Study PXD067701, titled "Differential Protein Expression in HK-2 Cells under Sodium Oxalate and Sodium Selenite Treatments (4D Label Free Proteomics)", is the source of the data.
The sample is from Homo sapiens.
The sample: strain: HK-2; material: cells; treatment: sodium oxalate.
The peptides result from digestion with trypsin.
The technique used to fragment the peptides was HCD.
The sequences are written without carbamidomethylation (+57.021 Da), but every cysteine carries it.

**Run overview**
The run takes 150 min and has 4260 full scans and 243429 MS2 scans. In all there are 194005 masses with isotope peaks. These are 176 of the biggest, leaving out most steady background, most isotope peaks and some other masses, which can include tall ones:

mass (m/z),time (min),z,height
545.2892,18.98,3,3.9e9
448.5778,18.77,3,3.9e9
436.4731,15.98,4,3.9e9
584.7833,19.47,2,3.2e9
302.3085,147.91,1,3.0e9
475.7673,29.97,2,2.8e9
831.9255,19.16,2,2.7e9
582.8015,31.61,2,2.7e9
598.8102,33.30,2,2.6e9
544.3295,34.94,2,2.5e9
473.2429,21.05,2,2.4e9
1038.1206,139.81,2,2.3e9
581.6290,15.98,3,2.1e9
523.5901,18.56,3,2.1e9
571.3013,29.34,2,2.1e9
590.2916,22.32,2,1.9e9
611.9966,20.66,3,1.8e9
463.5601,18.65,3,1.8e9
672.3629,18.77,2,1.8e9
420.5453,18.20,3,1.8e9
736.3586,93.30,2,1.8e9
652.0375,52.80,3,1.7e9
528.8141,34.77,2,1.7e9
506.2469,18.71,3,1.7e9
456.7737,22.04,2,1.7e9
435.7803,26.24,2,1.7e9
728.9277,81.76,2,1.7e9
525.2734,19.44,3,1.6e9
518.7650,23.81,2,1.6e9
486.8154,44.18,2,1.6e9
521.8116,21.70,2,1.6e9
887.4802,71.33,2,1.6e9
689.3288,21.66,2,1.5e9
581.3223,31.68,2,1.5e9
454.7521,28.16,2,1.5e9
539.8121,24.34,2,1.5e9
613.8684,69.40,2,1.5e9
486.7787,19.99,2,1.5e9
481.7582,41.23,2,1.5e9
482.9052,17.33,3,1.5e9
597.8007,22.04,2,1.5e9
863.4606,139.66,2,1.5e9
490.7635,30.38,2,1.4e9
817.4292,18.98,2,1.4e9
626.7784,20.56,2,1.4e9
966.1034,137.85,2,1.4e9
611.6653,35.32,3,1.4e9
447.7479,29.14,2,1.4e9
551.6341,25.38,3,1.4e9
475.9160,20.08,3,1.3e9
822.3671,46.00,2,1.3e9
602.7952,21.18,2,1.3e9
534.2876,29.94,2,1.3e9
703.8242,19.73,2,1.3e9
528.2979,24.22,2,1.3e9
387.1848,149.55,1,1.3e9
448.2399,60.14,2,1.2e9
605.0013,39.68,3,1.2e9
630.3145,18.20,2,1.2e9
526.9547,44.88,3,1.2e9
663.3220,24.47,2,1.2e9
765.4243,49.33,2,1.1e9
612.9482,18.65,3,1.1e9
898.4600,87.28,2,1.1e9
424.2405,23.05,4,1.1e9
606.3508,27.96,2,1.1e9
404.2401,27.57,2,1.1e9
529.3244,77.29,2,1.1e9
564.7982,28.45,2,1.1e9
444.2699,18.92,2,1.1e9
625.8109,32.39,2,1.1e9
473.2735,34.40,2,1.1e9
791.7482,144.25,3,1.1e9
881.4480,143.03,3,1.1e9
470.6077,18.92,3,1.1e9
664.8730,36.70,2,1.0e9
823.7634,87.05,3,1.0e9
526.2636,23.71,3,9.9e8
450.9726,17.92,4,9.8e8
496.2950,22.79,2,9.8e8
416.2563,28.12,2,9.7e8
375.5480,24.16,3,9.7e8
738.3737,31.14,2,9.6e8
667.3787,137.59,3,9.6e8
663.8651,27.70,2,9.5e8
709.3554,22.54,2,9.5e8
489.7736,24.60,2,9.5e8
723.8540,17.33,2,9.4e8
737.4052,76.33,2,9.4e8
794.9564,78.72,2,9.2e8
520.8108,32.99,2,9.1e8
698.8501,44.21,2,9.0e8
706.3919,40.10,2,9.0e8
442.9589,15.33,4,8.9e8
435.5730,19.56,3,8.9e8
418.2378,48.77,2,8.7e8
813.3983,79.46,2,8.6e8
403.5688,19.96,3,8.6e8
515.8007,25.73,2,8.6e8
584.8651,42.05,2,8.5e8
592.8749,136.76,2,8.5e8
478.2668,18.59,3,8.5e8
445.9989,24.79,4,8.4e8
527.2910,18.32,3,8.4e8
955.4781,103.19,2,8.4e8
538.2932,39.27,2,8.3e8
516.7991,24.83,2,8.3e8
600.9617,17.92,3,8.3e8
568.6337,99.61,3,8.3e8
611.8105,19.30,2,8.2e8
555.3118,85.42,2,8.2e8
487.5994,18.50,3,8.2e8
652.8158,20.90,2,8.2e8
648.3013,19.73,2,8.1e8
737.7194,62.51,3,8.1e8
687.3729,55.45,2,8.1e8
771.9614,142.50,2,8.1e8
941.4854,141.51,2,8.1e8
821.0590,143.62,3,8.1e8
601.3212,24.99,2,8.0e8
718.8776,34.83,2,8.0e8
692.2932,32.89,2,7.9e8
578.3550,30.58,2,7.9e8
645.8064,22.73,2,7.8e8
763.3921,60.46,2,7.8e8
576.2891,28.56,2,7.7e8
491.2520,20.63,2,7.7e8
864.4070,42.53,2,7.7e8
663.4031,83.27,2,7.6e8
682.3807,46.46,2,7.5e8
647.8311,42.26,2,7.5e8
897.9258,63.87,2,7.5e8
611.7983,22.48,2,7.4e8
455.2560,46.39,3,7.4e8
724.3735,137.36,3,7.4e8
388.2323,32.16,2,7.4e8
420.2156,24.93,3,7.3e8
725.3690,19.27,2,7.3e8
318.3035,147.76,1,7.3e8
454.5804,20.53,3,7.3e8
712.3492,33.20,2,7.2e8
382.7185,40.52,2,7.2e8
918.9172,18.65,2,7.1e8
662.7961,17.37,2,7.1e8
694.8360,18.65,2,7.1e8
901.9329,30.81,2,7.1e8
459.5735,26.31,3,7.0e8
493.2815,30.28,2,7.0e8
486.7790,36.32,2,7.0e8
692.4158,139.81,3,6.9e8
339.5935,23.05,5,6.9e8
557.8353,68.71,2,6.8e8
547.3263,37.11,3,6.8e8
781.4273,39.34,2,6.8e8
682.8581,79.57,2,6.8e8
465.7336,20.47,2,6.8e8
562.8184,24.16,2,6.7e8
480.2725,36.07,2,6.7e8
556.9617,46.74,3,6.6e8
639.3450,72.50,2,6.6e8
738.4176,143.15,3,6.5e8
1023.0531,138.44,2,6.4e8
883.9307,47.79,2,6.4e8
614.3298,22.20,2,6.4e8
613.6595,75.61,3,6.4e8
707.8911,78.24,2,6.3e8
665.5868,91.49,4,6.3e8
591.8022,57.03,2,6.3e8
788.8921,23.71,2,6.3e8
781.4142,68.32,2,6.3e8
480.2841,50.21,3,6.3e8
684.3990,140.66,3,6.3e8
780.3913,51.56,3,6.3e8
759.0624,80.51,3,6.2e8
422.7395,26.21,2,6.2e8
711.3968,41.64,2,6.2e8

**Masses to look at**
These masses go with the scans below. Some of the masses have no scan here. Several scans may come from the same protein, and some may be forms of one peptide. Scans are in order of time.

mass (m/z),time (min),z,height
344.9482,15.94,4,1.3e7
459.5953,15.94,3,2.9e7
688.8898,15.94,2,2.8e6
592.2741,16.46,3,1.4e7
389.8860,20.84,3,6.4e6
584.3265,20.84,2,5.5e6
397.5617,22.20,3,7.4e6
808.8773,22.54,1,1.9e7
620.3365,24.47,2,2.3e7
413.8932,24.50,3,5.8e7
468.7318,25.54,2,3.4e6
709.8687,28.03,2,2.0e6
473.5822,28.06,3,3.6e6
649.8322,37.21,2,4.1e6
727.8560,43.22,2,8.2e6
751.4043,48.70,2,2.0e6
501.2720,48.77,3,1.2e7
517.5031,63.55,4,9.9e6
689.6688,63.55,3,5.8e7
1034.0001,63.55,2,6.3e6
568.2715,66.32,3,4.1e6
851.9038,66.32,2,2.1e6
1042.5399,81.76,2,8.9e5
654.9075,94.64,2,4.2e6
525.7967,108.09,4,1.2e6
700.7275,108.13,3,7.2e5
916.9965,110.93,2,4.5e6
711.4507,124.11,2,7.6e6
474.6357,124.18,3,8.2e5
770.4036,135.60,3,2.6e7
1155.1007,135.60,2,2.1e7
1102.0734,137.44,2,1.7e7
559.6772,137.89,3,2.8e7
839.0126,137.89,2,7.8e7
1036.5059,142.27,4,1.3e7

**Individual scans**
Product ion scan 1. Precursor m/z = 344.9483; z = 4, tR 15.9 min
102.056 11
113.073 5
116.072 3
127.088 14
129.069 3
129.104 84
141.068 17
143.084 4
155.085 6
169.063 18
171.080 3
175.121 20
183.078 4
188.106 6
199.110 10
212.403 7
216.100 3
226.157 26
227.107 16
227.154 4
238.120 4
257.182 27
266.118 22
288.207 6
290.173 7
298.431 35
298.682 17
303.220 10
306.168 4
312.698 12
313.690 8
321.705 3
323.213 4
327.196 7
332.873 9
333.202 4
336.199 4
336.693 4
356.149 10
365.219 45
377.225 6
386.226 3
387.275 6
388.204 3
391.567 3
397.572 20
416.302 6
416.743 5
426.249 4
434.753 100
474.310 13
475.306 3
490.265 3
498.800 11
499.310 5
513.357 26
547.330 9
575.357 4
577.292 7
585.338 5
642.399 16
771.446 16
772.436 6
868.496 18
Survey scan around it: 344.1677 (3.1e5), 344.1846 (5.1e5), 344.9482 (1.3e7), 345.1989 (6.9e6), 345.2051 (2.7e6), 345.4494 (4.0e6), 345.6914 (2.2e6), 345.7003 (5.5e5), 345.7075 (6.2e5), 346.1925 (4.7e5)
Peak annotations: 434.753 (y7 2+); 365.219 (y9 3+); 298.431 (y10 4+); 257.182 (y4 2+); 513.357 (y4); 226.157 (int(PK)); 266.118 (b3-H2O); 175.121 (y1); 397.572 (y10 3+); 868.496 (y7); 169.063 (b2-H2O); 298.682 (y10 4+ M+1); 771.446 (y6); 227.107 (int(PE)); 642.399 (y5); 127.088 (int(GP-CO)); 312.698 (y5-H2O 2+); 498.800 (y8 2+); 102.056 (a1); 356.149 (int(PEE)); 303.220 (y2); 199.110 (int(PE-CO)); 547.330 (y9 2+); 332.873 (y8 3+); 290.173 (y7 3+); 377.225 (y6-H2O 2+); 155.085 (int(GP)); 416.302 (y3); 323.213 (int(PPK)); 321.705 (y5 2+); 386.226 (y6 2+)
Shortlist: {"EGPPKPEEPLKR": "very high, 99%"}
Source protein: Neutral cholesterol ester hydrolase 1 (NCEH1, Q6PIU2)

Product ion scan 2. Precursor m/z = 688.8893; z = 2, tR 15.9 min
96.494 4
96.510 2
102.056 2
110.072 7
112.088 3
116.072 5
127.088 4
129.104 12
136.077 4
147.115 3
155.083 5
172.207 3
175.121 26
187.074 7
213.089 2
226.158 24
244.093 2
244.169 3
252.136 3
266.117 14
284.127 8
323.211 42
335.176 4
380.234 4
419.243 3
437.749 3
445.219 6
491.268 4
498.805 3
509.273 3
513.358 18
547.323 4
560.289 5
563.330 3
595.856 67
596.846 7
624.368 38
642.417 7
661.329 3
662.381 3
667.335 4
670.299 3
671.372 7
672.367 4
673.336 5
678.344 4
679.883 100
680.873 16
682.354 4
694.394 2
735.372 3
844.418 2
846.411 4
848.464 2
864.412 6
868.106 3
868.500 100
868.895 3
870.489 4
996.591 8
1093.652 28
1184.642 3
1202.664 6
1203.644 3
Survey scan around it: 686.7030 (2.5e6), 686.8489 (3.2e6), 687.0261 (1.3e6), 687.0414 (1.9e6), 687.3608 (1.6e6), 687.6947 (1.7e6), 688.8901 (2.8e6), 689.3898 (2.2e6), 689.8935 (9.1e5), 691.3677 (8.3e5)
Same neutral mass as scan 1, at another charge and at about the same time. Shared peaks include that scan's y1, y4, y7, y8 2+ and y9 2+.
Peak annotations: 868.500 (y7); 679.883 (p-H2O 2+); 595.856 (y10 2+); 323.211 (int(PPK)); 624.368 (y11 2+); 1093.652 (y9); 175.121 (y1); 226.158 (int(PK)); 513.358 (y4); 266.117 (b3-H2O); 996.591 (y8); 284.127 (b3); 187.074 (b2); 1202.664 (b11); 864.412 (b8); 155.083 (int(GP)); 547.323 (y9 2+); 491.268 (b5-H2O); 846.411 (b8-H2O); 127.088 (int(GP-CO)); 380.234 (int(GPPK)); 252.136 (int(GPP)); 1184.642 (b11-H2O); 509.273 (b5); 735.372 (b7); 112.088 (R-NH3 immonium); 498.805 (y8 2+); 102.056 (a1)
Shortlist: {"EGPPKPEEPLKR": "very high, 99%"}
Source protein: Neutral cholesterol ester hydrolase 1 (NCEH1, Q6PIU2)

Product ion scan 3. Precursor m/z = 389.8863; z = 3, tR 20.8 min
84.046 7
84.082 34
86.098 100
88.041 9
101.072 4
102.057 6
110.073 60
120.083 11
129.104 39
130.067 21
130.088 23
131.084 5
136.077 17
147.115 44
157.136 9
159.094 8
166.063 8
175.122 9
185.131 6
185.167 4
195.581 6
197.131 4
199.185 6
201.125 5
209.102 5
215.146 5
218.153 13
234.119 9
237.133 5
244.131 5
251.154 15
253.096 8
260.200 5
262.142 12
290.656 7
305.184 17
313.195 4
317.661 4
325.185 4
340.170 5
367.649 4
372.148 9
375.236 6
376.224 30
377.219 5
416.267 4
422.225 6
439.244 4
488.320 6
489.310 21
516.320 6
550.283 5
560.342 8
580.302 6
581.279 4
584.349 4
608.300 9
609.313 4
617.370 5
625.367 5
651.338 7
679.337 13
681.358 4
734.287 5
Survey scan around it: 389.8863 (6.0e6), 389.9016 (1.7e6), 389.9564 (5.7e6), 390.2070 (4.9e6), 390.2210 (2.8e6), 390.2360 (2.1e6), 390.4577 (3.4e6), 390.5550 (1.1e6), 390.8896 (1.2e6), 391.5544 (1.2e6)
Peak annotations: 86.098 (L/I immonium); 110.073 (H immonium); 147.115 (y1); 129.104 (y1-H2O); 84.082 (K-NH3 immonium); 376.224 (y4); 130.088 (y1-NH3); 489.310 (y5); 305.184 (y3); 251.154 (b2); 679.337 (b7); 218.153 (y2); 157.136 (int(AL-CO)); 608.300 (b6); 560.342 (y6); 159.094 (W immonium); 580.302 (a6); 185.131 (int(AL)); 422.225 (y9-NH3 2+); 201.125 (y2-NH3); 340.170 (b7 2+)
Shortlist: {"IHGGGWALASAK": "very high, 99%"}
Source protein: Neutral cholesterol ester hydrolase 1 (NCEH1, Q6PIU2)

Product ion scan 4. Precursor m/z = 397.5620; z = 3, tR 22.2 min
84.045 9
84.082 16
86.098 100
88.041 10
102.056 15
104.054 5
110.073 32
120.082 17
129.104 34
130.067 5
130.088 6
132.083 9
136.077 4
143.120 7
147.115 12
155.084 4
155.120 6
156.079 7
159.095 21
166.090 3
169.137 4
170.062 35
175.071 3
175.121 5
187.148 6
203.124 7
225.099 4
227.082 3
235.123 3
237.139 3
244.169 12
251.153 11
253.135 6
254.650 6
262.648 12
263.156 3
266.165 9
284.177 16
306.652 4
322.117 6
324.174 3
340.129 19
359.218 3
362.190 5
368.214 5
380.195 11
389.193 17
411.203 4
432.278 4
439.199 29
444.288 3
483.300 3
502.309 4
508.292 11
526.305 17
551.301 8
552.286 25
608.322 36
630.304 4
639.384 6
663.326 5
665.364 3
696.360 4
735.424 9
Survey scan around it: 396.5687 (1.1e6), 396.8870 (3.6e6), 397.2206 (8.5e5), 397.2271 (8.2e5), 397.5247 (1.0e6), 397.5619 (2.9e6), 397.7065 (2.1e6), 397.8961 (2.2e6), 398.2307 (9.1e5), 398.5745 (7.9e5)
Peak annotations: 86.098 (L/I immonium); 129.104 (y1-H2O); 110.073 (H immonium); 439.199 (b4); 552.286 (b5); 340.129 (b3); 526.305 (y4); 84.082 (K-NH3 immonium); 284.177 (y2); 102.056 (E immonium); 147.115 (y1); 380.195 (int(ELH)); 508.292 (y4-H2O); 251.153 (int(LH)); 88.041 (a1); 84.045 (E-H2O immonium); 266.165 (y2-H2O); 639.384 (y5); 254.650 (y4-H2O 2+); 130.088 (y1-NH3); 322.117 (b3-H2O); 411.203 (a4); 225.099 (int(SH)); 237.139 (int(HV)); 665.364 (b6); 175.071 (a2); 359.218 (y9 3+)
Shortlist: {"DSHVLIELHK": "very high, 99%"}
Source protein: Cdc42-interacting protein 4 (TRIP10, Q15642)

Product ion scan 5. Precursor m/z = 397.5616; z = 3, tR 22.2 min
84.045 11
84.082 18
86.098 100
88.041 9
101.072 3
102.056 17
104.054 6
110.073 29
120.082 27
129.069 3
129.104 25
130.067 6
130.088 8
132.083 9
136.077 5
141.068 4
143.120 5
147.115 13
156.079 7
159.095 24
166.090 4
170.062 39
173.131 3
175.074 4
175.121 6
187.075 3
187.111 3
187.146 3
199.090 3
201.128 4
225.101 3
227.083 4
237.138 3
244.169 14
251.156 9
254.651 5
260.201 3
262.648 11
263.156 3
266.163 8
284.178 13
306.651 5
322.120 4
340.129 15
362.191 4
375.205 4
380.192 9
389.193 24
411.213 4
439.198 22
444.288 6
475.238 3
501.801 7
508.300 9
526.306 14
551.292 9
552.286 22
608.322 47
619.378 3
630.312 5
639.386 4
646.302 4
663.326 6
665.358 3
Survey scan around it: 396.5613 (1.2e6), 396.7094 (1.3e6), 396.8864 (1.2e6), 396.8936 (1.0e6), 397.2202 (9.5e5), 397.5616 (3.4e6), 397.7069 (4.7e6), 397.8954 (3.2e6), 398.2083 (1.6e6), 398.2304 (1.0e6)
The same precursor as scan 4 and at about the same time. The peaks in common include scan 4's b3, b4, b5, b6, y1, y2, y4 and y5.
Peak annotations: 86.098 (L/I immonium); 110.073 (H immonium); 129.104 (y1-H2O); 439.198 (b4); 552.286 (b5); 84.082 (K-NH3 immonium); 102.056 (E immonium); 340.129 (b3); 526.306 (y4); 147.115 (y1); 284.178 (y2); 84.045 (E-H2O immonium); 508.300 (y4-H2O); 88.041 (a1); 130.088 (y1-NH3); 266.163 (y2-H2O); 254.651 (y4-H2O 2+); 639.386 (y5); 322.120 (b3-H2O); 175.074 (a2); 665.358 (b6)
Shortlist: {"DSHVLIELHK": "very high, 99%"}
Source protein: Cdc42-interacting protein 4 (TRIP10, Q15642)

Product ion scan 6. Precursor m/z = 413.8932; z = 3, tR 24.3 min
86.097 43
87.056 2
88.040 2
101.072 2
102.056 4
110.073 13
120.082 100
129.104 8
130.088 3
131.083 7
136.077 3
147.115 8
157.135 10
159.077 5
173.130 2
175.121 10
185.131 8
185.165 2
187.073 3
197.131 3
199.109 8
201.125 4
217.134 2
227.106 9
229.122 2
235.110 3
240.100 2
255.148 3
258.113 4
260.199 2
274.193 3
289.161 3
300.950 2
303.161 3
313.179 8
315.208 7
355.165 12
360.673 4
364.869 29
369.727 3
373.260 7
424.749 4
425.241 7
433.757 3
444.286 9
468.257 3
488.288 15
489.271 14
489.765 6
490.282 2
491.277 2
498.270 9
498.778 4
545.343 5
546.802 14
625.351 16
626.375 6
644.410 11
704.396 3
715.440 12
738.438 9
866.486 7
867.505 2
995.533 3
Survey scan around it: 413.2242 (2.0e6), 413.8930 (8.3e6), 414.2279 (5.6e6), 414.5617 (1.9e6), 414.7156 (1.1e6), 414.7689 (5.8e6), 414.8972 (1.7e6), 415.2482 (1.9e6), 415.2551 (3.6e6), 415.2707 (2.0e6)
Peak annotations: 120.082 (F immonium); 86.097 (L/I immonium); 364.869 (y9 3+); 625.351 (y5); 488.288 (y4); 489.271 (y8-H2O 2+); 546.802 (y9 2+); 110.073 (H immonium); 355.165 (int(PEQ)); 175.121 (y1); 498.270 (y8 2+); 738.438 (y6); 227.106 (int(PE)); 199.109 (int(PE-CO)); 313.179 (y5 2+); 373.260 (y3); 425.241 (y7-NH3 2+); 866.486 (y7); 489.765 (y8-NH3 2+); 424.749 (y7-H2O 2+); 102.056 (E immonium); 258.113 (int(EQ)); 995.533 (y8); 433.757 (y7 2+); 274.193 (y2); 369.727 (y6 2+); 217.134 (a2); 88.040 (D immonium); 101.072 (Q immonium); 240.100 (int(EQ-H2O))
Shortlist: {"FPEQIHDVVR": "very high, 99%"}
Source protein: Neutral cholesterol ester hydrolase 1 (NCEH1, Q6PIU2)

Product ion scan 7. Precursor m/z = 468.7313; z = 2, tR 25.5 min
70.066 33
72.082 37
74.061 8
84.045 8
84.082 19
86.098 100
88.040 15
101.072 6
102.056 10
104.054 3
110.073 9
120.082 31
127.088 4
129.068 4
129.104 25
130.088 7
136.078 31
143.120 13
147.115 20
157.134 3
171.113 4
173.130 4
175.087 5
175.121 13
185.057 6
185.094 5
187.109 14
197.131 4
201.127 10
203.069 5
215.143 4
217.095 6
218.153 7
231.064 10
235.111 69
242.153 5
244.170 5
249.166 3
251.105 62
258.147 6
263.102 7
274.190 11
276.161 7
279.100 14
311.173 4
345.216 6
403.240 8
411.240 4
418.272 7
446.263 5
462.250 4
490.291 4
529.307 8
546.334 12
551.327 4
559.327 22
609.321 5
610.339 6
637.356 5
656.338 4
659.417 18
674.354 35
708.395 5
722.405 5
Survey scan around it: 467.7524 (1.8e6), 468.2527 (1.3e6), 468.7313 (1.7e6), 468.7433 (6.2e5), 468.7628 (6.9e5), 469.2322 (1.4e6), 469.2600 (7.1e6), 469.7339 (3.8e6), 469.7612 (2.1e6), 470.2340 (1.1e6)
Peak annotations: 235.111 (a2); 72.082 (V immonium); 674.354 (y6); 120.082 (F immonium); 559.327 (y5); 88.040 (a1); 175.121 (y1); 274.190 (y2); 102.056 (E immonium); 84.045 (E-H2O immonium); 656.338 (y6-H2O)
Shortlist: {"DFDGVEVR": "moderate, 70%"}
Source protein: Neutral cholesterol ester hydrolase 1 (NCEH1, Q6PIU2), if the peptide is right

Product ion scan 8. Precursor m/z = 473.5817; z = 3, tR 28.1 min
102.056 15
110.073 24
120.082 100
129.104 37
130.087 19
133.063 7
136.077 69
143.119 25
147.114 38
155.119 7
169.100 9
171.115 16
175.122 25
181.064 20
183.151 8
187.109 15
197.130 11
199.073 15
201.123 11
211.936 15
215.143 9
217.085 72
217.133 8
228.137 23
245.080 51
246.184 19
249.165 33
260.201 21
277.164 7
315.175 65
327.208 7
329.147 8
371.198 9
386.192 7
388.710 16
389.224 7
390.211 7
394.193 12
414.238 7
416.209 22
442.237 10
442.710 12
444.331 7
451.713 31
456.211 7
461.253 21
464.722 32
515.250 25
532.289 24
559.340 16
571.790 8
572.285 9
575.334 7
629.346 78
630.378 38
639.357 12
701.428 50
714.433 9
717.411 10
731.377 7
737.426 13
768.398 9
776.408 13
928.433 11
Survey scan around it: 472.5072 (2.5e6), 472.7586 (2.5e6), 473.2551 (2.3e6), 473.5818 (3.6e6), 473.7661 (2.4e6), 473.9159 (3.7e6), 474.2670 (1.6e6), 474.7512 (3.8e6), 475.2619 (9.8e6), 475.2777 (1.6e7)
Peak annotations: 136.077 (Y immonium); 249.165 (a2); 464.722 (y7 2+); 515.250 (y8 2+); 175.122 (y1); 110.073 (H immonium); 102.056 (E immonium); 639.357 (y5); 928.433 (y7); 768.398 (y6); 571.790 (y9 2+); 456.211 (y7-NH3 2+)
Shortlist: {"YILTCEHDVLR": "high, 85%"}
Source protein: Neutral cholesterol ester hydrolase 1 (NCEH1, Q6PIU2)

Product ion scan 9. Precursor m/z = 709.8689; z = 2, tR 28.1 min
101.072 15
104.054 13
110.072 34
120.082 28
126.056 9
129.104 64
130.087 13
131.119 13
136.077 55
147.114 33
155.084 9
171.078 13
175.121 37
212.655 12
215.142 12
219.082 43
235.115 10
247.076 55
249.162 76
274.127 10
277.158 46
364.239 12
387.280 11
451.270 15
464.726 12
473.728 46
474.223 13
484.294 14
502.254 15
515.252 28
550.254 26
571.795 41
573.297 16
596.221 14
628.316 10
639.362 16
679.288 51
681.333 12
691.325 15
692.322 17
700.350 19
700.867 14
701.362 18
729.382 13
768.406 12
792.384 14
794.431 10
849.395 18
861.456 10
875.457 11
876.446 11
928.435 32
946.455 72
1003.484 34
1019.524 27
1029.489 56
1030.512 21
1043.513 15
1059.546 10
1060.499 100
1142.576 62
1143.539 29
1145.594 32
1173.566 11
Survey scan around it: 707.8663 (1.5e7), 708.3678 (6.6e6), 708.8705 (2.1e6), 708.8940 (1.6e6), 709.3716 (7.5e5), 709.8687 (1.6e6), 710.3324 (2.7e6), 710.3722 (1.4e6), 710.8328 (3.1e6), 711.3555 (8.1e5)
Same neutral mass as scan 8, at another charge and at about the same time. Recurring here: scan 8's y1, y5, y6, y7, y7 2+, y8 2+ and y9 2+.
Peak annotations: 249.162 (a2); 1142.576 (y9); 1029.489 (y8); 136.077 (Y immonium); 277.158 (b2); 571.795 (y9 2+); 175.121 (y1); 110.072 (H immonium); 928.435 (y7); 515.252 (y8 2+); 701.362 (p-NH3 2+); 639.362 (y5); 484.294 (y4-H2O); 700.867 (p-H2O 2+); 768.406 (y6); 464.726 (y7 2+); 387.280 (y3)
Shortlist: {"YILTCEHDVLR": "very high, 99%"}
Source protein: Neutral cholesterol ester hydrolase 1 (NCEH1, Q6PIU2)

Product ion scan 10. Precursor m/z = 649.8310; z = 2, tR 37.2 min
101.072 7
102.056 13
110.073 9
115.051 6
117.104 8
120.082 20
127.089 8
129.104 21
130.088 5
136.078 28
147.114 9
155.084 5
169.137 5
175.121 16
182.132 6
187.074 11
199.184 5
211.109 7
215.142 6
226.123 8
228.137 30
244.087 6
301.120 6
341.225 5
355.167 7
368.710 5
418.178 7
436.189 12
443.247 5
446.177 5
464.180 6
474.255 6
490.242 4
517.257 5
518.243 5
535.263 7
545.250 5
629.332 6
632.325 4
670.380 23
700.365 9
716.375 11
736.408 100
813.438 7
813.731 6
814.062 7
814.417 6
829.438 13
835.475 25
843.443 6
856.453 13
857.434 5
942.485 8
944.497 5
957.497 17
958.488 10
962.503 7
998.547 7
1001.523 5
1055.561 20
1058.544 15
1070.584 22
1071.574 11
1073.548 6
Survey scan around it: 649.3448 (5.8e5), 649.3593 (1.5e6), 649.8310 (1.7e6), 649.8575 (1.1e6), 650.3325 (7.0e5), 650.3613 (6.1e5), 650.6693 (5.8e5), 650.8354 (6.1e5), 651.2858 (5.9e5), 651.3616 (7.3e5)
Peak annotations: 736.408 (y6); 136.078 (Y immonium); 835.475 (y7); 1055.561 (y9); 175.121 (y1); 102.056 (E immonium); 436.189 (a5); 998.547 (y8); 115.051 (b2); 464.180 (b5); 301.120 (b4); 446.177 (b5-H2O); 545.250 (b6-H2O); 368.710 (y6 2+)
Shortlist: {"GGEGYVPTSYLR": "very high, 99%"}
Source protein: Cdc42-interacting protein 4 (TRIP10, Q15642)

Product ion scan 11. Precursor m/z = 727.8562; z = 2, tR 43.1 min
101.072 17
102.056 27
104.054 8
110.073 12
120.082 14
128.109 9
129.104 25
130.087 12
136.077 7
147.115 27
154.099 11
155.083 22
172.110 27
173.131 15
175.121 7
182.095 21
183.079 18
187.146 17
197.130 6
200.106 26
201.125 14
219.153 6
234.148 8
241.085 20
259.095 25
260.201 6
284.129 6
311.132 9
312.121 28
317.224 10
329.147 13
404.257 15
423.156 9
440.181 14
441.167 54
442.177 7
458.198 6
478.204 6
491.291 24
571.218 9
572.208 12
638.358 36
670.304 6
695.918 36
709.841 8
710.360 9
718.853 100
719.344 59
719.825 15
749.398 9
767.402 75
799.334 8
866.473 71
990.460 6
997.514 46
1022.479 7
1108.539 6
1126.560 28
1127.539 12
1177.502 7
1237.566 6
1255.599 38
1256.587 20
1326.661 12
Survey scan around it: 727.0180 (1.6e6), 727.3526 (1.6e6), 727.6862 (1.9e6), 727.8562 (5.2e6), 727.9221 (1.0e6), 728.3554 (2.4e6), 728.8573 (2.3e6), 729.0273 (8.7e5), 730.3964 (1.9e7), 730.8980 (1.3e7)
Peak annotations: 718.853 (p-H2O 2+); 767.402 (y7); 866.473 (y8); 719.344 (p-NH3 2+); 441.167 (b4-NH3); 997.514 (y9); 1255.599 (y11); 638.358 (y6); 1126.560 (y10); 312.121 (b3-NH3); 172.110 (a2); 102.056 (E immonium); 147.115 (y1); 200.106 (b2); 129.104 (y1-H2O); 259.095 (int(EE)); 491.291 (y5); 182.095 (b2-H2O); 241.085 (int(EE-H2O)); 183.079 (b2-NH3); 101.072 (a1); 404.257 (y4); 440.181 (b4-H2O); 120.082 (F immonium); 329.147 (b3); 572.208 (b5-NH3); 130.087 (y1-NH3); 317.224 (y3); 749.398 (y7-H2O); 799.334 (b7-H2O); 104.054 (M immonium); 1177.502 (b11-H2O); 260.201 (y2); 1108.539 (y10-H2O); 458.198 (b4)
Shortlist: {"QAEEMVEFSSGLK": "very high, 99%"}
Source protein: ATP synthase F(1) complex subunit alpha, mitochondrial (ATP5F1A, P25705)

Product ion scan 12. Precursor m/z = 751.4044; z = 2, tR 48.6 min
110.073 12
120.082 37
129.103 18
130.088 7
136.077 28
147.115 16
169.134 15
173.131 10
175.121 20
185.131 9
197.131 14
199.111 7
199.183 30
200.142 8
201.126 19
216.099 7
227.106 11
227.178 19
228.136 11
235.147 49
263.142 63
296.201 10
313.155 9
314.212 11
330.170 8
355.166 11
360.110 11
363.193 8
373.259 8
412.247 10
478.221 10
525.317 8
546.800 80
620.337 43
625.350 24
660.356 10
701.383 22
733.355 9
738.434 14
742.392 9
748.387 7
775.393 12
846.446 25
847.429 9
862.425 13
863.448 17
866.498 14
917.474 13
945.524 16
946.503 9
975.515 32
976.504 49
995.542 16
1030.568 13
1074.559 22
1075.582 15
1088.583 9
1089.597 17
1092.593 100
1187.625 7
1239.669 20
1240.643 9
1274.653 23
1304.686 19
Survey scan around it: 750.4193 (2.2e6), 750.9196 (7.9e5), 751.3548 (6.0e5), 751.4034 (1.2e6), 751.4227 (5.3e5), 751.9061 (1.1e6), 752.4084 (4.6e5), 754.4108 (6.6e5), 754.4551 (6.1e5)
Compared with scan 6, this peptide measures about 262.14 Da heavier. Recurring here: scan 6's y1, y3, y5, y6, y7, y8 and y9 2+.
Peak annotations: 1092.593 (y9); 546.800 (y9 2+); 263.142 (b2); 235.147 (a2); 620.337 (y10 2+); 120.082 (F immonium); 136.077 (Y immonium); 625.350 (y5); 1239.669 (y10); 175.121 (y1); 995.542 (y8); 866.498 (y7); 738.434 (y6); 110.073 (H immonium); 355.166 (int(PEQ)); 227.106 (int(PE)); 742.392 (p-H2O 2+); 373.259 (y3); 199.111 (int(PE-CO))
Shortlist: {"VYFPEQIHDVVR": "very high, 99%"}
Source protein: Neutral cholesterol ester hydrolase 1 (NCEH1, Q6PIU2)

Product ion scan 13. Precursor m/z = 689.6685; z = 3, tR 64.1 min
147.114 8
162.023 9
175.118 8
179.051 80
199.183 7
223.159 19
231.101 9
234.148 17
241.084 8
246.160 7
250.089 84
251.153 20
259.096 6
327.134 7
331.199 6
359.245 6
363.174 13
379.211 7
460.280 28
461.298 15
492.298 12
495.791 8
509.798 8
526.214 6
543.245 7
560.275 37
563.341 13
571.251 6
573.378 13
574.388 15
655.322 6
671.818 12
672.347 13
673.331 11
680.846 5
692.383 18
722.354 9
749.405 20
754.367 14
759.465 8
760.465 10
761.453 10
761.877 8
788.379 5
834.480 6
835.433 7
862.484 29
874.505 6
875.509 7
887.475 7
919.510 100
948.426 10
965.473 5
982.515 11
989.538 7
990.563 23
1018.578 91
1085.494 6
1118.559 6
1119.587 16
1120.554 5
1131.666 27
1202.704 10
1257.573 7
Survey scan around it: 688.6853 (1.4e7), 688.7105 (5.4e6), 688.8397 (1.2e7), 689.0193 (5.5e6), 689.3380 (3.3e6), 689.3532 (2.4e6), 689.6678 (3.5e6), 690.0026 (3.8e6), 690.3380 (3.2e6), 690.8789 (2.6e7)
Peak annotations: 560.275 (y5); 251.153 (b2); 223.159 (a2); 234.148 (y2); 1119.587 (b9); 754.367 (b12 2+); 982.515 (b8); 673.331 (y11 2+); 948.426 (y8); 722.354 (b6); 147.114 (y1); 543.245 (y9 2+); 835.433 (b7); 1085.494 (y9); 965.473 (y16 2+); 788.379 (y7)
Shortlist: {"HLNEIDLFHCIDPNDSK": "very high, 99%"}
Source protein: Prostaglandin E synthase 3 (PTGES3, Q15185)

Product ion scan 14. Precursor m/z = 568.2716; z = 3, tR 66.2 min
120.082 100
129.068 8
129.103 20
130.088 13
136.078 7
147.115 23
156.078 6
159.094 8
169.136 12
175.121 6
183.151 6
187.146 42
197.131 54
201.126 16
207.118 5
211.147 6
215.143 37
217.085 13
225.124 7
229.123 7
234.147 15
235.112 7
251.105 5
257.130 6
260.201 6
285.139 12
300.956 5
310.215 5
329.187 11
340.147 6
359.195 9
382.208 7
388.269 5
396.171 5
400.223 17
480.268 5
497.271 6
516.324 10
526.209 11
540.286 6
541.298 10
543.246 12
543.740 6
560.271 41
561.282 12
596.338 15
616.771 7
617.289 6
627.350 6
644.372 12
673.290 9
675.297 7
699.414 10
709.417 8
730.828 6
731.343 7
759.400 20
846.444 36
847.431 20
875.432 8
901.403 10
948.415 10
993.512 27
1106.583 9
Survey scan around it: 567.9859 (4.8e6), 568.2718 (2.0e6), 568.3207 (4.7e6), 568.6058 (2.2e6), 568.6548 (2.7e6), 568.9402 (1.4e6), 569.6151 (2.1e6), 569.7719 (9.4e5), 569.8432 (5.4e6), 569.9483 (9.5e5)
Compared with scan 13, this peptide measures about 364.19 Da lighter. The peaks in common include scan 13's y1, y2, y5, y8 and y9 2+.
Peak annotations: 120.082 (F immonium); 560.271 (y5); 215.143 (a2); 147.115 (y1); 129.103 (y1-H2O); 234.147 (y2); 130.088 (y1-NH3); 543.246 (y9 2+); 526.209 (int(HCID)); 948.415 (y8); 675.297 (y6); 616.771 (y10 2+); 225.124 (b2-H2O); 730.828 (y12 2+); 340.147 (b3-H2O)
Shortlist: {"EIDLFHCIDPNDSK": "very high, 99%"}
Source protein: Prostaglandin E synthase 3 (PTGES3, Q15185)

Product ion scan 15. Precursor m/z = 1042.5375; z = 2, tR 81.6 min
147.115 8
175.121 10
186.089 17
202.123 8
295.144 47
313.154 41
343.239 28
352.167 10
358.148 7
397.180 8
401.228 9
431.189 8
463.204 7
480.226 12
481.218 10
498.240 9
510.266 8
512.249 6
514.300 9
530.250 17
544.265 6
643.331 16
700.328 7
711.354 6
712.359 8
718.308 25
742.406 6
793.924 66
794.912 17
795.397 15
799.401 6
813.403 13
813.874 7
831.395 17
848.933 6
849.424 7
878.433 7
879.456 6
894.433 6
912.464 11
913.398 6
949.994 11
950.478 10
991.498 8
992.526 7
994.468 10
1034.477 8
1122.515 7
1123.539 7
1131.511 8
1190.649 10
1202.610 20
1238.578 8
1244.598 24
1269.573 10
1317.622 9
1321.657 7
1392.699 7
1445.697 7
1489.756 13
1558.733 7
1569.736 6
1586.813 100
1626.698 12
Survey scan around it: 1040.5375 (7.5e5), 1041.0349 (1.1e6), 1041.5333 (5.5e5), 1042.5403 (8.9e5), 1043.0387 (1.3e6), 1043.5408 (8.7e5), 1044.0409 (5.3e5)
Peak annotations: 1586.813 (y14); 793.924 (y14 2+); 295.144 (int(PSQ-H2O)); 313.154 (int(PSQ)); 343.239 (y3); 186.089 (b2); 1489.756 (y13); 480.226 (b5-H2O); 949.994 (y17 2+); 352.167 (b4-H2O); 1190.649 (y10); 498.240 (b5); 147.115 (y1); 1392.699 (y12); 849.424 (y15-NH3 2+); 848.933 (y15-H2O 2+)
Shortlist: {"ANPSQPPSDLGYTWNIPVK": "high, 90%"}
Source protein: Glutamyl aminopeptidase (ENPEP, Q07075)

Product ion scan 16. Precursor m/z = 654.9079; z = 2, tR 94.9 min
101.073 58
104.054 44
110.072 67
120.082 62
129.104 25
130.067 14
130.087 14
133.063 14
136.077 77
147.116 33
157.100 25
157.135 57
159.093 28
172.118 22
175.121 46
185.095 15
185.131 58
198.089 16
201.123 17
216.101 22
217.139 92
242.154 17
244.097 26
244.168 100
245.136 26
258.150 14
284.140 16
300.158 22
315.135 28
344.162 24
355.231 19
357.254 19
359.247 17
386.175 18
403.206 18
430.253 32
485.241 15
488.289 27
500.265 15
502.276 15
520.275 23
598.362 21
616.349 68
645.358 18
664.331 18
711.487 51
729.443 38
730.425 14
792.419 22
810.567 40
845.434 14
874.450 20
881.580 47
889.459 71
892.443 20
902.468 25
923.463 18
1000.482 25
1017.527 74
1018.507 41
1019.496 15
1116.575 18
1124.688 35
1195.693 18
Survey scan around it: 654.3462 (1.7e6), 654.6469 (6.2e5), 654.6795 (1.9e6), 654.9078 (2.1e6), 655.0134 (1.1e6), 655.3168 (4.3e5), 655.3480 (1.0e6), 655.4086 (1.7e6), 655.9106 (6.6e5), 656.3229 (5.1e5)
Peak annotations: 244.168 (y2); 101.073 (Q immonium); 185.131 (b2); 157.135 (a2); 711.487 (y6); 881.580 (y8); 1124.688 (y10); 147.116 (y1); 315.135 (int(ADQ)); 129.104 (y1-H2O); 300.158 (b3); 598.362 (y11 2+); 357.254 (y3); 130.087 (y1-NH3)
Shortlist: {"IADQAVLQLLPK": "very high, 99%"}
Source protein: Neutral cholesterol ester hydrolase 1 (NCEH1, Q6PIU2)

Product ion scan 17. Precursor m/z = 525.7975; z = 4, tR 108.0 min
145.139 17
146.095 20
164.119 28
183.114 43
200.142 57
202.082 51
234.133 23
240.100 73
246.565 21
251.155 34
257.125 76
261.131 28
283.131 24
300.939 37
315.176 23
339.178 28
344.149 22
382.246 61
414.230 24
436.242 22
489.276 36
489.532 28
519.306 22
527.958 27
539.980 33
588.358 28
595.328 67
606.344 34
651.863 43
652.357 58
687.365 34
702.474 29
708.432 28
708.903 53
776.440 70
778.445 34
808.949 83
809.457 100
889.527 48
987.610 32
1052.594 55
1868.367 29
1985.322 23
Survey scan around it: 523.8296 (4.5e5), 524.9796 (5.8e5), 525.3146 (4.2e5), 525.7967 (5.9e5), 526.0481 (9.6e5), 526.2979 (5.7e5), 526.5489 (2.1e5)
Peak annotations: 809.457 (y14 2+ M+1); 808.949 (y14 2+); 257.125 (b3); 240.100 (b3-NH3); 776.440 (y7); 595.328 (y10 2+); 382.246 (y3); 1052.594 (y9); 889.527 (y8); 651.863 (y11 2+); 606.344 (y5); 519.306 (y4)
Shortlist: {"GAQQVSNLIHYLGLSHHLL": "very high, 99%"}
Source protein: Neutral cholesterol ester hydrolase 1 (NCEH1, Q6PIU2)

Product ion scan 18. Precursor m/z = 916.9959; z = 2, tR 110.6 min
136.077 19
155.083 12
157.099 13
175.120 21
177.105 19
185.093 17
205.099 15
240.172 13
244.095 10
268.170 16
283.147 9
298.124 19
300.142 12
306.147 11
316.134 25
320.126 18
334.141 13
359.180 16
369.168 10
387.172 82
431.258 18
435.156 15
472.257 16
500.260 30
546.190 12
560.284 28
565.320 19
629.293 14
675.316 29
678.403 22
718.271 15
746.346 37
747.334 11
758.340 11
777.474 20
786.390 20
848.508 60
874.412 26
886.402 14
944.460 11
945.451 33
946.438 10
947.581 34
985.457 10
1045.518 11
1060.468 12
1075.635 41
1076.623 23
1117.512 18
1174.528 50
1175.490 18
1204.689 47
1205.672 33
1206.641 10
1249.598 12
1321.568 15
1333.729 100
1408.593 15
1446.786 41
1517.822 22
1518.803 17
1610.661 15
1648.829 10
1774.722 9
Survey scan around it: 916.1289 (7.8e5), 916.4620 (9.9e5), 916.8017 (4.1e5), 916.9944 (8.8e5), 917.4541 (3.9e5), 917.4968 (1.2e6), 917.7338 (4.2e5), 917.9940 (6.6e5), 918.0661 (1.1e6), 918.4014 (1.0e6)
Peak annotations: 1333.729 (y12); 387.172 (b4); 848.508 (y8); 1204.689 (y11); 1446.786 (y13); 1075.635 (y10); 947.581 (y9); 500.260 (b5); 316.134 (b3); 678.403 (y6); 1517.822 (y14); 175.120 (y1); 777.474 (y7); 565.320 (y5); 136.077 (Y immonium); 298.124 (b3-H2O); 185.093 (b2); 359.180 (a4); 886.402 (b8); 629.293 (b6); 157.099 (a2); 300.142 (int(PMA)); 758.340 (b7); 985.457 (b9); 369.168 (b4-H2O)
Shortlist: {"SPMAIEEQVAVIYAGVR": "very high, 99%"}
Source protein: ATP synthase F(1) complex subunit alpha, mitochondrial (ATP5F1A, P25705)

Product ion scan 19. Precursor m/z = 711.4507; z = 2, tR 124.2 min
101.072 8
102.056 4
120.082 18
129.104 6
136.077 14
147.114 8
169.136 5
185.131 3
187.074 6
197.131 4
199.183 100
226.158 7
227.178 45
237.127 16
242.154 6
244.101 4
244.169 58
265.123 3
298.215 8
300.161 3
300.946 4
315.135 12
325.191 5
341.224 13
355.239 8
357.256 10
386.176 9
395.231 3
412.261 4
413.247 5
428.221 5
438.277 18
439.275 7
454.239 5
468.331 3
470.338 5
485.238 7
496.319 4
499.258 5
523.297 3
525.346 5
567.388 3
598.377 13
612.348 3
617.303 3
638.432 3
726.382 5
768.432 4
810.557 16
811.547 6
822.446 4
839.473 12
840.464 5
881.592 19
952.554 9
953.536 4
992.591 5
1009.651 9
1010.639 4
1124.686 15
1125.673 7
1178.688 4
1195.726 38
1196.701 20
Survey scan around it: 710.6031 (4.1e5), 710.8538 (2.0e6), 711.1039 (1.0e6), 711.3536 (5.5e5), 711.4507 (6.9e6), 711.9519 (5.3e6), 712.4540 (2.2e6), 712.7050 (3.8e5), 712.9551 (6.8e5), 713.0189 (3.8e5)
Compared with scan 16, the neutral mass is about 113.09 Da heavier. Shared peaks include that scan's y1, y2, y3, y8 and y10. Shifted by that mass: scan 16's b2 to 298.215 (b3 here), b3 to 413.247 (b4 here).
Peak annotations: 199.183 (a2); 244.169 (y2); 227.178 (b2); 1195.726 (y11); 881.592 (y8); 810.557 (y7); 1124.686 (y10); 341.224 (int(VLQ)); 315.135 (int(ADQ)); 357.256 (y3); 1009.651 (y9); 952.554 (b9); 101.072 (Q immonium); 298.215 (b3); 147.114 (y1); 355.239 (int(LQL)); 226.158 (y2-H2O); 242.154 (int(LQ)); 129.104 (y1-H2O); 187.074 (int(AD)); 470.338 (y4); 413.247 (b4); 428.221 (int(IADQ)); 412.261 (int(QAVL)); 1178.688 (y11-NH3); 185.131 (int(IA)); 612.348 (b6); 300.161 (int(IAD)); 523.297 (b5-H2O); 395.231 (b4-H2O)
Shortlist: {"LIADQAVLQLLPK": "very high, 99%"}
Source protein: Neutral cholesterol ester hydrolase 1 (NCEH1, Q6PIU2)

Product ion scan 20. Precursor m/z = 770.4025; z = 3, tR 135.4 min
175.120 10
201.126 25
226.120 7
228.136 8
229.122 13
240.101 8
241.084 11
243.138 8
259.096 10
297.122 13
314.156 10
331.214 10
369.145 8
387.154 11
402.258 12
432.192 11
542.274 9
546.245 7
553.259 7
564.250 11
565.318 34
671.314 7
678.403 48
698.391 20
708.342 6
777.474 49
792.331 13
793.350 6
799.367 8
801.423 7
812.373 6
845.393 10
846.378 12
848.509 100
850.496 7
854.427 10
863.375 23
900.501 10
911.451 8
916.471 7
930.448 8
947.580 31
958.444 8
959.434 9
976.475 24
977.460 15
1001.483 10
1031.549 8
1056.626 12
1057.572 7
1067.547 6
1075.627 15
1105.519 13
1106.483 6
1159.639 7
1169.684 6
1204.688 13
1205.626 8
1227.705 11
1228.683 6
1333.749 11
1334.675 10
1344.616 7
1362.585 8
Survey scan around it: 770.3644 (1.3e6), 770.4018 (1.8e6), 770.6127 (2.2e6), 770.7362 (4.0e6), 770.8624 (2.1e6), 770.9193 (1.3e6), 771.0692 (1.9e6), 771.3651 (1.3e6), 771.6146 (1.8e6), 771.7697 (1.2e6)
Against scan 18, this peptide measures about 476.21 Da heavier. Recurring here: scan 18's y5, y6, y7, y8, y9, y10, y11 and y12. Shifted by that mass: that scan's b4 to 863.375 (b8 here), b5 to 976.475 (b9 here), b6 to 1105.519 (b10 here).
Peak annotations: 848.509 (y8); 777.474 (y7); 678.403 (y6); 565.318 (y5); 947.580 (y9); 976.475 (b9); 863.375 (b8); 1075.627 (y10); 297.122 (b3-NH3); 1204.688 (y11); 1105.519 (b10); 402.258 (y4); 241.084 (int(EE-H2O)); 387.154 (int(EEQ)); 1333.749 (y12); 564.250 (b5); 314.156 (b3); 331.214 (y3); 175.120 (y1); 259.096 (int(EE)); 542.274 (int(PMAIE)); 959.434 (b9-NH3); 958.444 (b9-H2O); 243.138 (int(IE)); 228.136 (int(QV)); 369.145 (int(EEQ-H2O)); 546.245 (b5-H2O); 1344.616 (b12-H2O); 671.314 (int(PMAIEE))
Shortlist: {"QGQYSPMAIEEQVAVIYAGVR": "very high, 99%"}
Source protein: ATP synthase F(1) complex subunit alpha, mitochondrial (ATP5F1A, P25705)

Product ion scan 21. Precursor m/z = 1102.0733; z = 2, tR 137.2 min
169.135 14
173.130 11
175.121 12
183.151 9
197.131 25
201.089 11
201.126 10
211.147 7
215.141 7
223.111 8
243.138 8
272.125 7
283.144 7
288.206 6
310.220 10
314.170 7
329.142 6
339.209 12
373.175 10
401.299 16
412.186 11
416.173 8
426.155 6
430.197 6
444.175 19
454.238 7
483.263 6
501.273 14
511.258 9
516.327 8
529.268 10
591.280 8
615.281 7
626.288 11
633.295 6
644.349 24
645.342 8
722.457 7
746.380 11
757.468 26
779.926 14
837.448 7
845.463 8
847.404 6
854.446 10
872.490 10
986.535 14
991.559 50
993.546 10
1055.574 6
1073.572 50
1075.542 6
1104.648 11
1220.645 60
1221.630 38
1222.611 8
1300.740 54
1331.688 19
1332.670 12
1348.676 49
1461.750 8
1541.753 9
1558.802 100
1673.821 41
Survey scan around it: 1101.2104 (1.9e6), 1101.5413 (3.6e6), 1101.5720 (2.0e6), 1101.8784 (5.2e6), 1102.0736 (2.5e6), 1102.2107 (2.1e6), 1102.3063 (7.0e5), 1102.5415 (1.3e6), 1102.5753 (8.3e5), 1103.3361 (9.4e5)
Peak annotations: 757.468 (y6); 175.121 (y1); 872.490 (y7); 288.206 (y2)
Shortlist: {"VSCRELGRPDCDGWLLLR isolated at M+1": "very low, 15%", "EAEKAAQTAERLDQDINATK isolated at M+1": "very low, 15%"}
More than one sequence is compatible with the scan.

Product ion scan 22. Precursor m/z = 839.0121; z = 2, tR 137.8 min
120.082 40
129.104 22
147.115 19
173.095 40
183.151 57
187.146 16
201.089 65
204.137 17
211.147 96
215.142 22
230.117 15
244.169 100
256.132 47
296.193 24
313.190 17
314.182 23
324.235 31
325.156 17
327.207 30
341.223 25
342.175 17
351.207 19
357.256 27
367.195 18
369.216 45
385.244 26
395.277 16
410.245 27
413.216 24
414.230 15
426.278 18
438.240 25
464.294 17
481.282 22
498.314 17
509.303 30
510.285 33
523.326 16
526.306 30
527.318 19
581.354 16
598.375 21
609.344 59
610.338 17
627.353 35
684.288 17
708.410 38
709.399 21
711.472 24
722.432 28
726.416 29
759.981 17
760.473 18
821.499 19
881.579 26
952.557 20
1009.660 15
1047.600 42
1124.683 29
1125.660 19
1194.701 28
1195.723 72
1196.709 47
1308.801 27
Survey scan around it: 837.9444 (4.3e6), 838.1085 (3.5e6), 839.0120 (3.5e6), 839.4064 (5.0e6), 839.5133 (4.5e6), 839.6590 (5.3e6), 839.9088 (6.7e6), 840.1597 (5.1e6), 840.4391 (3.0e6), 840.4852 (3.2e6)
Compared with scan 19, this peptide measures about 255.12 Da heavier. Recurring here: scan 19's y1, y2, y3, y8, y9, y10 and y11.
Peak annotations: 244.169 (y2); 1195.723 (y11); 256.132 (b3); 369.216 (b4); 1124.683 (y10); 357.256 (y3); 1308.801 (y12); 881.579 (y8); 341.223 (a4); 711.472 (y6); 129.104 (y1-H2O); 598.375 (y11 2+); 351.207 (b4-H2O); 147.115 (y1); 464.294 (b5-H2O); 759.981 (y14 2+); 1009.660 (y9)
Shortlist: {"SAPLIADQAVLQLLPK": "very high, 99%"}
Source protein: Neutral cholesterol ester hydrolase 1 (NCEH1, Q6PIU2)

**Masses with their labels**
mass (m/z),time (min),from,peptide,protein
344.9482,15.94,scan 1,EGPPKPEEPLKR,NCEH1
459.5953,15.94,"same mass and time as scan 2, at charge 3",EGPPKPEEPLKR,NCEH1
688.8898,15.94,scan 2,EGPPKPEEPLKR,NCEH1
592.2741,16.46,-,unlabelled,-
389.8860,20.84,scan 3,IHGGGWALASAK,NCEH1
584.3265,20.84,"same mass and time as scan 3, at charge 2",IHGGGWALASAK,NCEH1
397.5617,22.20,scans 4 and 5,DSHVLIELHK,TRIP10
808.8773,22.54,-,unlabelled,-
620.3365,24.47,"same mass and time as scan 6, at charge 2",FPEQIHDVVR,NCEH1
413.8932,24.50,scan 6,FPEQIHDVVR,NCEH1
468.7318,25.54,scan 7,DFDGVEVR (uncertain),"NCEH1, if the peptide is right"
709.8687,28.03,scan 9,YILTCEHDVLR,NCEH1
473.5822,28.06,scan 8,YILTCEHDVLR,NCEH1
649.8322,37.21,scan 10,GGEGYVPTSYLR,TRIP10
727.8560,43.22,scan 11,QAEEMVEFSSGLK,ATP5F1A
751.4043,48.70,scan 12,VYFPEQIHDVVR,NCEH1
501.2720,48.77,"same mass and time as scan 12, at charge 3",VYFPEQIHDVVR,NCEH1
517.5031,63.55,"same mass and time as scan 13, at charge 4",HLNEIDLFHCIDPNDSK,PTGES3
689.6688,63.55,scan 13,HLNEIDLFHCIDPNDSK,PTGES3
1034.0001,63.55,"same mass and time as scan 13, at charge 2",HLNEIDLFHCIDPNDSK,PTGES3
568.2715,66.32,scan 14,EIDLFHCIDPNDSK,PTGES3
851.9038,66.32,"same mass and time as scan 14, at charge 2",EIDLFHCIDPNDSK,PTGES3
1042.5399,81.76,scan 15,ANPSQPPSDLGYTWNIPVK,ENPEP
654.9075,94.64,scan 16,IADQAVLQLLPK,NCEH1
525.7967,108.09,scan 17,GAQQVSNLIHYLGLSHHLL,NCEH1
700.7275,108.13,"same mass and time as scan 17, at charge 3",GAQQVSNLIHYLGLSHHLL,NCEH1
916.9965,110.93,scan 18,SPMAIEEQVAVIYAGVR,ATP5F1A
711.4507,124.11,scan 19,LIADQAVLQLLPK,NCEH1
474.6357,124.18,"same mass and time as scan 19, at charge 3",LIADQAVLQLLPK,NCEH1
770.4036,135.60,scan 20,QGQYSPMAIEEQVAVIYAGVR,ATP5F1A
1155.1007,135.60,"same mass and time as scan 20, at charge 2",QGQYSPMAIEEQVAVIYAGVR,ATP5F1A
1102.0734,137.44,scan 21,VSCRELGRPDCDGWLLLR isolated at M+1 (only a guess),-
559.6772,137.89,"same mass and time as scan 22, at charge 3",SAPLIADQAVLQLLPK,NCEH1
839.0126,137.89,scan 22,SAPLIADQAVLQLLPK,NCEH1
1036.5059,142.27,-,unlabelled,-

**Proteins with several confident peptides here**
- Scans 1, 2, 3, 6, 8, 9, 12, 16, 17, 19 and 22: 9 peptides of Neutral cholesterol ester hydrolase 1 (NCEH1, Q6PIU2). These scans cover residues 42-60, 96-107, 112-123, 153-164, 324-339 and 341-351 of its 408 residues. Scan 7 may belong here too.
- Scans 4, 5 and 10: 2 peptides of Cdc42-interacting protein 4 (TRIP10, Q15642). These scans cover residues 264-273 and 586-597 of its 601 residues.
- Scans 11, 18 and 20: 3 peptides of ATP synthase F(1) complex subunit alpha, mitochondrial (ATP5F1A, P25705). These scans cover residues 91-103 and 473-493 of its 553 residues.
- Scans 13 and 14: 2 peptides of Prostaglandin E synthase 3 (PTGES3, Q15185). These scans cover residues 49-65 of its 160 residues.